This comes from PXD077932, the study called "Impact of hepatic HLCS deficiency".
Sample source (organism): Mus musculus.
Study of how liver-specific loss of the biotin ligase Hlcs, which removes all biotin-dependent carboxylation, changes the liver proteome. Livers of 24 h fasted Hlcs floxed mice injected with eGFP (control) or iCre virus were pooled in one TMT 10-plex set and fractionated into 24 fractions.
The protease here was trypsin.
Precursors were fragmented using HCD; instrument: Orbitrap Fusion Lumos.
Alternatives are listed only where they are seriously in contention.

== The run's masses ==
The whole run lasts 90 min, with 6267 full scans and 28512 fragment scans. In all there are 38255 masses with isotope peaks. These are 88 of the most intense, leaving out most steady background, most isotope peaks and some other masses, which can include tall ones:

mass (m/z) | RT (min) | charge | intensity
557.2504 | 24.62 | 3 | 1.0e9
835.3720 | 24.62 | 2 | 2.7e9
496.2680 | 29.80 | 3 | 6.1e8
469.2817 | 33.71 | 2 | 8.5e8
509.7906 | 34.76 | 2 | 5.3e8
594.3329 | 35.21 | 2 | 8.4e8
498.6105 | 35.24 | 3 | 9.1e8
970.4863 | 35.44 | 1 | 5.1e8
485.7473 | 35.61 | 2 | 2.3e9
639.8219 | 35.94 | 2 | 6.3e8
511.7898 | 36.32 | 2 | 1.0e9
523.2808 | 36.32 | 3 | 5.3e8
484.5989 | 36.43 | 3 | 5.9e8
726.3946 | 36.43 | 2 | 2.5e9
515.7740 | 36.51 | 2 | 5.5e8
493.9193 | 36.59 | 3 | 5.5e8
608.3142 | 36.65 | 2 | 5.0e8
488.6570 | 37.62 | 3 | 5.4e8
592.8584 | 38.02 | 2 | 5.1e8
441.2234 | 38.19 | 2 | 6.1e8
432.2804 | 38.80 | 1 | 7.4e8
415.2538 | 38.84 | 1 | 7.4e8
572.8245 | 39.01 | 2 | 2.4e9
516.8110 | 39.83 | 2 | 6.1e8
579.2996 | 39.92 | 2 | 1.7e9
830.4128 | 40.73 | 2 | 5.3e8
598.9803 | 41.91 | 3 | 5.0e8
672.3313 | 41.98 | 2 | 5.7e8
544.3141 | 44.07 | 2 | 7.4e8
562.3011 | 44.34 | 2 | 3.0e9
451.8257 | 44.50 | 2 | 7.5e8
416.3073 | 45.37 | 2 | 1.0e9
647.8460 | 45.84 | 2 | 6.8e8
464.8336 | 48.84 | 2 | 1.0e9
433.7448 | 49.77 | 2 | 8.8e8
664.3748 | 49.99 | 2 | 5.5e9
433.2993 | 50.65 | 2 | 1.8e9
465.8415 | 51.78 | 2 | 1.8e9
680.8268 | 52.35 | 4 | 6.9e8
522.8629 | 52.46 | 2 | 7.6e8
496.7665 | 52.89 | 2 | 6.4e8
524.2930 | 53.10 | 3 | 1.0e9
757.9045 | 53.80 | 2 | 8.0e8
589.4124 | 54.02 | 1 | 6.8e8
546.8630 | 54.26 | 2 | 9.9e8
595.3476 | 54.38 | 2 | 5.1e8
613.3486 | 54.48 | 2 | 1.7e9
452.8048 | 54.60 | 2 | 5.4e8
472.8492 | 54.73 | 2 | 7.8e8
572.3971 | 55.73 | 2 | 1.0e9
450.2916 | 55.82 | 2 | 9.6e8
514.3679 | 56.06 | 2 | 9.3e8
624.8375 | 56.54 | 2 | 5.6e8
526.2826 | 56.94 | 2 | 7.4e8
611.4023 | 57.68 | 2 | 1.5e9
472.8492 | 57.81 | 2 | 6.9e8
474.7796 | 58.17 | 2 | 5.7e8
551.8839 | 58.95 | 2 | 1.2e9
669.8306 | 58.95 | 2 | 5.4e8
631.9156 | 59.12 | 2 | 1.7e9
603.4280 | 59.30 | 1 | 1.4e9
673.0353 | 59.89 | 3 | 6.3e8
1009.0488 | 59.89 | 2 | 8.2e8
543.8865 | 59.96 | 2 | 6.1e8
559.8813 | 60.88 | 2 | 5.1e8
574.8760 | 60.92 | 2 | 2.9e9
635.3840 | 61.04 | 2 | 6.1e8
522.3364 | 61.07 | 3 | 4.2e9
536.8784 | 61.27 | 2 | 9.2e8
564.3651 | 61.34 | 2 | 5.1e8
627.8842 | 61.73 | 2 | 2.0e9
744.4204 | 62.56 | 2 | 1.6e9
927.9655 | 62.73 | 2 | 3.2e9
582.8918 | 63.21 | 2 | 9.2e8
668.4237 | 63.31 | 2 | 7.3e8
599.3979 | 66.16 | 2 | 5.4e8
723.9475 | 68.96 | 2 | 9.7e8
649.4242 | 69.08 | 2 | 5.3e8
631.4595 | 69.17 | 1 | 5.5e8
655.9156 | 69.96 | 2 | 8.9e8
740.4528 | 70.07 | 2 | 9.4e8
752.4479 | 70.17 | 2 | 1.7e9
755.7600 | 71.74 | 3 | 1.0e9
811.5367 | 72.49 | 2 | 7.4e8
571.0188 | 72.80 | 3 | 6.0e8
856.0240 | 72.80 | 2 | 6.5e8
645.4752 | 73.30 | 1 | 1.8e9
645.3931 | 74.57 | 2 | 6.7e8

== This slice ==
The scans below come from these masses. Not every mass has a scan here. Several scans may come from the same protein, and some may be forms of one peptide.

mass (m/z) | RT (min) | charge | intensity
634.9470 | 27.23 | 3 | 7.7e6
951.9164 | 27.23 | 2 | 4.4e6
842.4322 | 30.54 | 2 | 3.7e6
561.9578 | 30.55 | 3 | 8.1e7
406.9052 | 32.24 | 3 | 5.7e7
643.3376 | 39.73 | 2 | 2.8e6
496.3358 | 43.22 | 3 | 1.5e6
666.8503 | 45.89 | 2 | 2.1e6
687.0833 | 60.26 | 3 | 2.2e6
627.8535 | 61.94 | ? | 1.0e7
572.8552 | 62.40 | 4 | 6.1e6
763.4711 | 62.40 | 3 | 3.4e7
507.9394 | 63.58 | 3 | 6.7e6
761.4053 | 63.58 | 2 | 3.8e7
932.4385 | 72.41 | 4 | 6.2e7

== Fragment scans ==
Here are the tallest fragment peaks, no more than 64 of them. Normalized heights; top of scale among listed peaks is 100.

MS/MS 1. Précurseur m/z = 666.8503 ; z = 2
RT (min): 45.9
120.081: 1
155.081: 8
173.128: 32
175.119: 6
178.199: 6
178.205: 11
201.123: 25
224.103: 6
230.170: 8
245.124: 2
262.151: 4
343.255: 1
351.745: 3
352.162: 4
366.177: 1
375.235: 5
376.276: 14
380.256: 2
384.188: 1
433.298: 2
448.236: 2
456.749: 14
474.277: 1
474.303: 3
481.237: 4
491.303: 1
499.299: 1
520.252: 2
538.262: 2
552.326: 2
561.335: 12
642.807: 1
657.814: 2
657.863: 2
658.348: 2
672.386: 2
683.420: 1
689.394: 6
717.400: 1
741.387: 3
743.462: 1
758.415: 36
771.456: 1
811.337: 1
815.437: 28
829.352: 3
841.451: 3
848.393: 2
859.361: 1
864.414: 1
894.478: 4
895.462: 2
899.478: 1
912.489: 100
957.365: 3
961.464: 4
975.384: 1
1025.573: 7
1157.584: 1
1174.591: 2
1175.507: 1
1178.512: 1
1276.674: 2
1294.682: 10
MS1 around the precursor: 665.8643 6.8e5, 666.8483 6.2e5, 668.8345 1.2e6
Candidate: no reliable match

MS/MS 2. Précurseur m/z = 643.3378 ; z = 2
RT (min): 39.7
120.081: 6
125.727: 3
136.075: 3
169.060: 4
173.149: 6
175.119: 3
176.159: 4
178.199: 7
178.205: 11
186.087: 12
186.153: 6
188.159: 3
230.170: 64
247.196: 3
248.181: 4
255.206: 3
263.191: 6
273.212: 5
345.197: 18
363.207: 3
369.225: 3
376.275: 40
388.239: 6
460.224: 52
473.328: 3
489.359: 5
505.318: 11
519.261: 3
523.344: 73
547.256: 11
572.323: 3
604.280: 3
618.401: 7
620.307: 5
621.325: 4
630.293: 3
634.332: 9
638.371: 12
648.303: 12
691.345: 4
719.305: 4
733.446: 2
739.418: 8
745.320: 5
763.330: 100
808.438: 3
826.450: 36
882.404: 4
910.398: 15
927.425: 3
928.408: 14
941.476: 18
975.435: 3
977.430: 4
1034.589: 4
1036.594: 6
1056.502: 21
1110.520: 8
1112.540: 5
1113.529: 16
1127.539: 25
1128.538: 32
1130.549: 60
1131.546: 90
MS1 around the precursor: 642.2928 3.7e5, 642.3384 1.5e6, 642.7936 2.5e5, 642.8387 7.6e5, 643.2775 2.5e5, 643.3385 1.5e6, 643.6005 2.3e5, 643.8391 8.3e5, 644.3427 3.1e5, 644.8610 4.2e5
Candidate: [+229.1629]-DDSTDFK[+229.1629]
Certainty: very high, 99%
Source protein: Protein phosphatase 1 regulatory subunit 12A (Ppp1r12a, Q9DBR7)
Peaks accounted for: b5 763.330; y2 523.344; intact tag 230.170; b2 460.224; y1 376.275; y5 826.450; y6 941.476; b1 345.197; b6 910.398; y3 638.371; b4 648.303; b3 547.256; prec-H2O++ 634.332; y4 739.418; F immonium 120.081; a4 620.307; b5-H2O 745.320; a6 882.404; b4-H2O 630.293; a3 519.261; y5-H2O 808.438

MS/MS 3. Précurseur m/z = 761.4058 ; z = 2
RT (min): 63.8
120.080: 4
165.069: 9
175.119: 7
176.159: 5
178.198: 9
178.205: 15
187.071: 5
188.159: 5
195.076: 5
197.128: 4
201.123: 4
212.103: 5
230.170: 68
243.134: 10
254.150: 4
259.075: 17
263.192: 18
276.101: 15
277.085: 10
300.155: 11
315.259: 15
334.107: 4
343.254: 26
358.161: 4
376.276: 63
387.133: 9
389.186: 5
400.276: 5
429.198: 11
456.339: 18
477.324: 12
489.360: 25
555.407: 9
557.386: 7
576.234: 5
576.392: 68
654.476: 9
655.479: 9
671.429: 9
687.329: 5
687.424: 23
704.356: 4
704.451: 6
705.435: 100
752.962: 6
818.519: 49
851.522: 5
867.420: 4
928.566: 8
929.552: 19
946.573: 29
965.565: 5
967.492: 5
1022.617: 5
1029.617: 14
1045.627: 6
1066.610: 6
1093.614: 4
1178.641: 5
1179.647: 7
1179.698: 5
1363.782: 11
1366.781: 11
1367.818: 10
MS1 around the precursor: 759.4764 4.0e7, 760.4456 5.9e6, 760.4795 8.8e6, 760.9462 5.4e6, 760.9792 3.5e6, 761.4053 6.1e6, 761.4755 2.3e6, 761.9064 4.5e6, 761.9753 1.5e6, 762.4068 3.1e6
Candidate: ADLEM[+15.9949]QIESLK[+229.1629]
Certainty: very high, 99%
Source protein: Keratin, type I cytoskeletal 14 (Krt14, Q61781) (or a close relative), a common contaminant
Peaks accounted for: y4 705.435; intact tag 230.170; y3 576.392; y1 376.276; y5 818.519; y6 946.573; y2 489.360; y4-H2O 687.424; y6-NH3 929.552; int(EM[+15.9949]-H2O) 259.075; int(M[+15.9949]Q) 276.101; y7-CH4SO 1029.617; b3 300.155; b4 429.198; int(EM[+15.9949]) 277.085; int(LE) 243.134; y6-H2O 928.566; b5 576.234; b2 187.071; int(M[+15.9949]QI) 389.186; int(SL) 201.123; y7 1093.614; int(DLE) 358.161

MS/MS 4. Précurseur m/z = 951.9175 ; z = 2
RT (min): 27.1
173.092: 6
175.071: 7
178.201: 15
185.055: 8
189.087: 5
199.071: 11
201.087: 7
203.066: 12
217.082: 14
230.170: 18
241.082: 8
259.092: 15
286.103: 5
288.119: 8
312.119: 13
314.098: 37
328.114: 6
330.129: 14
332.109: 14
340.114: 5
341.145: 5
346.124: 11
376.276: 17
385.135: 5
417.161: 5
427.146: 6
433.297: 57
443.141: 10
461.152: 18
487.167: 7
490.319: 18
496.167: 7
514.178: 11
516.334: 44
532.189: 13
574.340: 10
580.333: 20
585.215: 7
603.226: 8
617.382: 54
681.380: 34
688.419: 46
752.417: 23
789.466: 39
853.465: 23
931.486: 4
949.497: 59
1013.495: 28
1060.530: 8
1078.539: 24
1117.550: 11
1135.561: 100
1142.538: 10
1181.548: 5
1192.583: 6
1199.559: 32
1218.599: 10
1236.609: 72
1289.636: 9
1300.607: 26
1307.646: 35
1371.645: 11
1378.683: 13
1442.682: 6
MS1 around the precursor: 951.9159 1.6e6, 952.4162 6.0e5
Candidate: DSEEAATGEC[+57.0215]TATM[+15.9949]GK[+229.1629]
Certainty: very high, 99%
Source protein: HMW kininogen-II (Kng2, Q6S9I3)
Peaks accounted for: y9-CH4SO 1135.561; y10-CH4SO 1236.609; y7-CH4SO 949.497; y2 433.297; y4-CH4SO 617.382; y5-CH4SO 688.419; y3-CH4SO 516.334; y6-CH4SO 789.466; b3-H2O 314.098; y11-CH4SO 1307.646; y4 681.380; y9 1199.559; y7 1013.495; y10 1300.607; y8-CH4SO 1078.539; y5 752.417; y6 853.465; y3 580.333; b4 461.152; intact tag 230.170; y1 376.276; int(EEA) 330.129; b3 332.109; int(EEA-H2O) 312.119; y12-CH4SO 1378.683; b5 532.189; b2 203.066; b5-H2O 514.178; y11 1371.645; int(SEE) 346.124; b4-H2O 443.141; y8 1142.538; b2-H2O 185.055; b6 603.226; int(TGE) 288.119; a2 175.071; b6-H2O 585.215; int(SEE-H2O) 328.114; y12 1442.682; y9-H2O 1181.548; int(SEEA) 417.161

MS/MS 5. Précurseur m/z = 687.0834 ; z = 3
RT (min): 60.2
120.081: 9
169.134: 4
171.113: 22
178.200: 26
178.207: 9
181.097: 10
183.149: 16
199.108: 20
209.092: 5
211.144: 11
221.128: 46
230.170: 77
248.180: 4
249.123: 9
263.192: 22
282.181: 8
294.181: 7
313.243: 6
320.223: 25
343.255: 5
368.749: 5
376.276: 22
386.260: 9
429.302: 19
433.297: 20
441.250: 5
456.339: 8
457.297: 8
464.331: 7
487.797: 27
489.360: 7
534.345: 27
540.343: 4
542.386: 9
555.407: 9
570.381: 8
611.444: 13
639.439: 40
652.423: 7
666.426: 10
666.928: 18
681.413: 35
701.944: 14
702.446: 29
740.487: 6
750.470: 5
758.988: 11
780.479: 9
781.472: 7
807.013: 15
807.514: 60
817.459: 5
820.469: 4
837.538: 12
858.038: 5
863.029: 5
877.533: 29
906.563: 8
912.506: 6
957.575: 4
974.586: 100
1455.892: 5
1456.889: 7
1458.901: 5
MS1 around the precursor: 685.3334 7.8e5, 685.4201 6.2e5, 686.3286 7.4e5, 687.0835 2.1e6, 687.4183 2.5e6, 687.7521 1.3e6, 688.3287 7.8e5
Candidate: TFPTPIAK[+229.1629]PPVFTGK[+229.1629]
Certainty: very high, 99%
Source protein: Lipoamide acyltransferase component of branched-chain alpha-keto acid dehydrogenase complex, mitochondrial (Dbt, P53395)
Peaks accounted for: y7 974.586; intact tag 230.170; a2 221.128; int(PIAK[+229.1629]) 639.439; y4 681.413; y6 877.533; y3 534.345; y7++ 487.797; y1 376.276; y2 433.297; y11++ 807.013; y9++ 701.944; int(PTPIAK[+229.1629]) 837.538; y8++ 666.426; F immonium 120.081; b2 249.123; int(IAK[+229.1629]) 542.386; y5 780.479; int(PIA) 282.181; int(PPV) 294.181; int(PPVF) 441.250

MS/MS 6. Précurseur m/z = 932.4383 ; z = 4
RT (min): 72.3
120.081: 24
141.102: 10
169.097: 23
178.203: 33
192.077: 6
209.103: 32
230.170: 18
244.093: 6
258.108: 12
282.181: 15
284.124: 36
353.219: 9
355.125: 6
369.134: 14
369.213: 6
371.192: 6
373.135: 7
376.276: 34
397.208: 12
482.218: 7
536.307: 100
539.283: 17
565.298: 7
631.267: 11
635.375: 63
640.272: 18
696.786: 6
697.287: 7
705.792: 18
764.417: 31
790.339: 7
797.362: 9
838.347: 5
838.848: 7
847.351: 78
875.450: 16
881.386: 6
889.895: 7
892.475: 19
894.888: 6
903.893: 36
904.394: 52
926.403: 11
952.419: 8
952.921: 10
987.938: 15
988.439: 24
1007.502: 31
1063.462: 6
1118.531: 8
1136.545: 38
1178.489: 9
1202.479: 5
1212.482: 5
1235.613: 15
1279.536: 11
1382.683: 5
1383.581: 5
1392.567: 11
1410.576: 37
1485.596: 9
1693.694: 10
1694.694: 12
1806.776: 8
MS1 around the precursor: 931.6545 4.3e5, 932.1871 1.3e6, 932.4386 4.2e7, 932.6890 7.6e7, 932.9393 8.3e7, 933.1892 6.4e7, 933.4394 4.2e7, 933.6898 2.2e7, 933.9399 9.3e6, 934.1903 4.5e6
Candidate: none found

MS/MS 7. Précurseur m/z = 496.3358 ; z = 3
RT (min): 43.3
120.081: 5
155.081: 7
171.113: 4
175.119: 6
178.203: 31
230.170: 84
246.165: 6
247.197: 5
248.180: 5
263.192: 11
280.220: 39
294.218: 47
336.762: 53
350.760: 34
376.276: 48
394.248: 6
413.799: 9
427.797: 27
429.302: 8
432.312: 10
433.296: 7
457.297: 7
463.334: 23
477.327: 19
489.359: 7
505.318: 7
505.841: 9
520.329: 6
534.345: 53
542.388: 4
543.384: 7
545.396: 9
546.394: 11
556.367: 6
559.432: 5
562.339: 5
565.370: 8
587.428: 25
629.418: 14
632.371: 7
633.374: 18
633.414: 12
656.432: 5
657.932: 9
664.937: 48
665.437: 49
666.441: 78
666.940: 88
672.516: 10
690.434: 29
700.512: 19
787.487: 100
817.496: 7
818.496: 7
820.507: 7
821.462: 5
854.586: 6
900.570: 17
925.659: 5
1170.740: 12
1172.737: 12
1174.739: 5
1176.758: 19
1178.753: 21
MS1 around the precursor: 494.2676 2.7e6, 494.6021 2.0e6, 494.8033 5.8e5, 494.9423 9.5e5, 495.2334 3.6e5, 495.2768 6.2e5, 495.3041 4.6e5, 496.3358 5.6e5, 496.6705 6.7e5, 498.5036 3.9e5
Candidate: [+229.1629]-K[+229.1629]LPGVGTK[+229.1629]
Certainty: very high, 99%
Source protein: DNA polymerase beta (Polb, Q8K409)
Peaks accounted for: y6 787.487; intact tag 230.170; y3 534.345; y1 376.276; b1++ 294.218; b2++ 350.760; y5 690.434; b4++ 427.797; b1 587.428; b2 700.512; y2 477.327; y7 900.570; y4 633.414; a2 672.516; b6++ 505.841; b4 854.586; y6++ 394.248; b7++ 556.367; a1 559.432

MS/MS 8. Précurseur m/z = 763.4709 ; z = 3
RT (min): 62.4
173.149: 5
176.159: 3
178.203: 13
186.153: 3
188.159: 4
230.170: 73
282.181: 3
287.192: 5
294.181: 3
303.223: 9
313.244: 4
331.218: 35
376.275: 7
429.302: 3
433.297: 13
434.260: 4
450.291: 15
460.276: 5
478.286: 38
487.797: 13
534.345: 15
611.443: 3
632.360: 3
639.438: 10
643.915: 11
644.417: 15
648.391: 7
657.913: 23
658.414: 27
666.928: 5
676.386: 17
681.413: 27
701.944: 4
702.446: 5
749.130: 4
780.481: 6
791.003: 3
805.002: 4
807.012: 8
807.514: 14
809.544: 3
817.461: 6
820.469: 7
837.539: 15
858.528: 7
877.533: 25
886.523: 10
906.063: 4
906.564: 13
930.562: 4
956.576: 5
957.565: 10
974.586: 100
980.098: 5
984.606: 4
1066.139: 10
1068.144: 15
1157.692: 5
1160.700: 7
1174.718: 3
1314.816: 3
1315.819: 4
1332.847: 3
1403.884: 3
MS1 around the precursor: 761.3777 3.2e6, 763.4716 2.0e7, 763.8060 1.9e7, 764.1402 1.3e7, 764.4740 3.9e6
Compared with scan 5, the neutral mass is about 229.16 Da heavier. Recurring here: scan 5's y3, y4, y5, y6, y7, y7++, y9++ and y11++. Shifted by that mass: that scan's b2 to 478.286.
Candidate: [+229.1629]-TFPTPIAK[+229.1629]PPVFTGK[+229.1629]
Certainty: very high, 99%
Source protein: Lipoamide acyltransferase component of branched-chain alpha-keto acid dehydrogenase complex, mitochondrial (Dbt, P53395)
Peaks accounted for: y7 974.586; intact tag 230.170; b2 478.286; b1 331.218; y4 681.413; b8++ isotope 658.414; y6 877.533; b8++ 657.913; b4 676.386; int(PTPIAK[+229.1629]) 837.539; a2 450.291; y3 534.345; y11++ isotope 807.514; y2 433.297; y7++ 487.797; b7 957.565; int(PIAK[+229.1629]) 639.438; b6 886.523; a1 303.223; y11++ 807.012; a6 858.528; a4 648.391; y1 376.275; y5 780.481; b2-H2O 460.276; y9++ isotope 702.446; y7-H2O 956.576; b8 isotope 1315.819; y13++ 906.063; y9++ 701.944; int(AK[+229.1629]) 429.302; b8 1314.816; int(PPV) 294.181; int(PIA) 282.181

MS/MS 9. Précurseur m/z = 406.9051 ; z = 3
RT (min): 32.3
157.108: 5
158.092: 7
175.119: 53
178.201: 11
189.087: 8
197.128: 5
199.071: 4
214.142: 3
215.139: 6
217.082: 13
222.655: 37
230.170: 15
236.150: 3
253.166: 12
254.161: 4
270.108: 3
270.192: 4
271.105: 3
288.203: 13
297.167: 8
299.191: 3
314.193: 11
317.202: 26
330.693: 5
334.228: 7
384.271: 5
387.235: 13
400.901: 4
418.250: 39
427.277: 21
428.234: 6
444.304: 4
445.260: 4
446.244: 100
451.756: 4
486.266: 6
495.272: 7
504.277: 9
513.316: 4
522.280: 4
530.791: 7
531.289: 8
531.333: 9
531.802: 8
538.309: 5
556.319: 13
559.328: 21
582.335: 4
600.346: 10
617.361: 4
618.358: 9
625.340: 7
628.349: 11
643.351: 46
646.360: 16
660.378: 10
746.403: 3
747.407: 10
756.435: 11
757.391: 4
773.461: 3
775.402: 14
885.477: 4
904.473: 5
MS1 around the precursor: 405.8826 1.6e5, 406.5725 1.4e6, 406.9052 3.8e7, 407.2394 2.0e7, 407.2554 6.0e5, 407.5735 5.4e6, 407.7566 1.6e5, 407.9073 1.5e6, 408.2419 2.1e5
Candidate: [+229.1629]-SEISELRR
Certainty: very high, 98%
Source protein: Keratin, type I cytoskeletal 14 (Krt14, Q61781) (or a close relative), a common contaminant
Peaks accounted for: b2 446.244; y1 175.119; y5-NH3 643.351; a2 418.250; y3++ 222.655; b1 317.202; b3 559.328; y3-NH3 427.277; b4 646.360; intact tag 230.170; b5 775.402; y6++ 387.235; y4-NH3 556.319; int(SE) 217.082; y6-NH3 756.435; b4-H2O 628.349; y2-NH3 314.193; a5 747.407; y5 660.378; a3 531.333; int(SE-CO) 189.087; y1-NH3 158.092; int(SELR) 486.266; b2-H2O 428.234; y5++ 330.693; y1-H2O 157.108; prec-H2O+++ 400.901; y3 444.304; y7-NH3 885.477; int(LR) 270.192; int(SE-H2O) 199.071; b5-H2O 757.391; y7++ 451.756; y3-NH3++ 214.142; y6 773.461

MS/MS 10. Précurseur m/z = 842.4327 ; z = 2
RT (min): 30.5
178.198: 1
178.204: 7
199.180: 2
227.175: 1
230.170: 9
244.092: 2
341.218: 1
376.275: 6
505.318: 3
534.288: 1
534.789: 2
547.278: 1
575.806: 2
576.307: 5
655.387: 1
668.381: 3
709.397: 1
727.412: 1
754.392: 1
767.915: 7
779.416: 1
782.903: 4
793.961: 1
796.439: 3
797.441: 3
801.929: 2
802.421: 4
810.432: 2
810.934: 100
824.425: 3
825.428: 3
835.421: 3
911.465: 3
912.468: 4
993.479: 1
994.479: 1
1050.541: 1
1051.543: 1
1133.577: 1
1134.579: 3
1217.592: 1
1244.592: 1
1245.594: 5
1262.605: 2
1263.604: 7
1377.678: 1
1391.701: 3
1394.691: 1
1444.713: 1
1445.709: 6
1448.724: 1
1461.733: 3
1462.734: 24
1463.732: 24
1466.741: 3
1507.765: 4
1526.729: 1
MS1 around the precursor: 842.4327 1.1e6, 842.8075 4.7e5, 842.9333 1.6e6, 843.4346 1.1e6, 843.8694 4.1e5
Candidate: ILNEM[+15.9949]RDQYEK[+229.1629]
Certainty: high, 90%
Source protein: Keratin, type I cytoskeletal 14 (Krt14, Q61781) (or a close relative), a common contaminant
Peaks accounted for: intact tag 230.170; y1 376.275; y2 505.318; y5 911.465; y3 668.381; y4 796.439; b7-CH4SO isotope 825.428; b7-CH4SO 824.425; a2 199.180; prec-CH4SO++ 810.432; b10-CH4SO 1244.592; y6-NH3 isotope 1051.543; y4-NH3 779.416; b3 341.218; b2 227.175; y6-NH3 1050.541; b6-CH4SO 709.397; y6++ 534.288

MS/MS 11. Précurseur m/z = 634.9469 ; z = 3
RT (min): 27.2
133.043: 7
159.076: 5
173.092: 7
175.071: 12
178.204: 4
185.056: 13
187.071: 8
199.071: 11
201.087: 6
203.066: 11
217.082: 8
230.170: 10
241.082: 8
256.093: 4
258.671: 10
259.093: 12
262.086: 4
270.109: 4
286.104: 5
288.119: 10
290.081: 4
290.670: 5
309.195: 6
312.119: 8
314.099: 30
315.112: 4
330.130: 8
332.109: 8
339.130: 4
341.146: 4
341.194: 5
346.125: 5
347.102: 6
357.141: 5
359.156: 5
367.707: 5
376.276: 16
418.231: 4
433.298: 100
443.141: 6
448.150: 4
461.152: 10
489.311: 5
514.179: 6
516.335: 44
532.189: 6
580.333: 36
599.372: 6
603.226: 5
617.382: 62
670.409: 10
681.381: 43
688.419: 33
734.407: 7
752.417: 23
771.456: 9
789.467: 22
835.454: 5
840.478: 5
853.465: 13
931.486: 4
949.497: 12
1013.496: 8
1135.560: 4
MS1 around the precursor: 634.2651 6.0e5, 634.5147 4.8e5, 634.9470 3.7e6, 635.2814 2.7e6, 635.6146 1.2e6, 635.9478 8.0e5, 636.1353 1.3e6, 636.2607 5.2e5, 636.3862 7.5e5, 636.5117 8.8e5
The same neutral mass as scan 4, at another charge and at about the same time. Recurring here: scan 4's b6, y1, y2, y3, y4, y5, y6 and y7.
Candidate: DSEEAATGEC[+57.0215]TATM[+15.9949]GK[+229.1629]
Certainty: very high, 99%
Source protein: HMW kininogen-II (Kng2, Q6S9I3)
Peaks accounted for: y2 433.298; y4-CH4SO 617.382; y3-CH4SO 516.335; y4 681.381; y3 580.333; y5-CH4SO 688.419; b3-H2O 314.099; y5 752.417; y6-CH4SO 789.467; y1 376.276; y6 853.465; b2-H2O 185.056; y7-CH4SO 949.497; int(EE) 259.093; a2 175.071; b2 203.066; int(SE-H2O) 199.071; y3-CH4SO++ 258.671; intact tag 230.170; int(TGE) 288.119; b4 461.152; b3 332.109; int(EEA-H2O) 312.119; int(EE-H2O) 241.082; int(GE) 187.071; y7 1013.496; int(SE) 217.082; int(EEA) 330.130; C(cam) immonium 133.043; y5-H2O 734.407; int(AT) 173.092; b5 532.189; b4-H2O 443.141; y4-CH4SO++ 309.195; int(GEC[+57.0215]) 347.102; b5-H2O 514.179; int(EA) 201.087; y3++ 290.670; int(TG) 159.076; y4++ 341.194; y5-H2O++ 367.707; int(ATGE) 359.156; y6-H2O 835.454; int(SEE) 346.125; b6 603.226; y9-CH4SO 1135.560; int(TGEC[+57.0215]) 448.150; int(TGE-H2O) 270.109; int(EC[+57.0215]) 290.081; int(C[+57.0215]T) 262.086; y6-H2O++ 418.231

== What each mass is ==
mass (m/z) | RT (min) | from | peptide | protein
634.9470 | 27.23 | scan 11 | DSEEAATGEC[+57.0215]TATM[+15.9949]GK[+229.1629] | Kng2
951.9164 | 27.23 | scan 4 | DSEEAATGEC[+57.0215]TATM[+15.9949]GK[+229.1629] | Kng2
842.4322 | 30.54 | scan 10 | ILNEM[+15.9949]RDQYEK[+229.1629] | Krt14 (or a close relative), a contaminant
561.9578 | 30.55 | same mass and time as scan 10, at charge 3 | ILNEM[+15.9949]RDQYEK[+229.1629] | Krt14 (or a close relative), a contaminant
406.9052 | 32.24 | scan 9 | [+229.1629]-SEISELRR | Krt14 (or a close relative), a contaminant
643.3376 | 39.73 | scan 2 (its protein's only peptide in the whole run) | [+229.1629]-DDSTDFK[+229.1629] | Ppp1r12a (rests on one peptide)
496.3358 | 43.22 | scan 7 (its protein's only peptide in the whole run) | [+229.1629]-K[+229.1629]LPGVGTK[+229.1629] | Polb (rests on one peptide)
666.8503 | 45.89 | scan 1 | unknown | -
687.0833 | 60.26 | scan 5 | TFPTPIAK[+229.1629]PPVFTGK[+229.1629] | Dbt
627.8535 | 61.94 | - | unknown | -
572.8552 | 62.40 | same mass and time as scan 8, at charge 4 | [+229.1629]-TFPTPIAK[+229.1629]PPVFTGK[+229.1629] | Dbt
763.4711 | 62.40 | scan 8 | [+229.1629]-TFPTPIAK[+229.1629]PPVFTGK[+229.1629] | Dbt
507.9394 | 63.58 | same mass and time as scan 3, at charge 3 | ADLEM[+15.9949]QIESLK[+229.1629] | Krt14 (or a close relative), a contaminant
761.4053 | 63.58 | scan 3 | ADLEM[+15.9949]QIESLK[+229.1629] | Krt14 (or a close relative), a contaminant
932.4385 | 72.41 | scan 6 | unknown | -

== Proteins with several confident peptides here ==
- Scans 3, 9 and 10: 3 peptides of Keratin, type I cytoskeletal 14 (Krt14, Q61781), a common contaminant. These scans cover residues 239-249, 289-299 and 335-342 of its 484 residues. Each could also come from a close relative.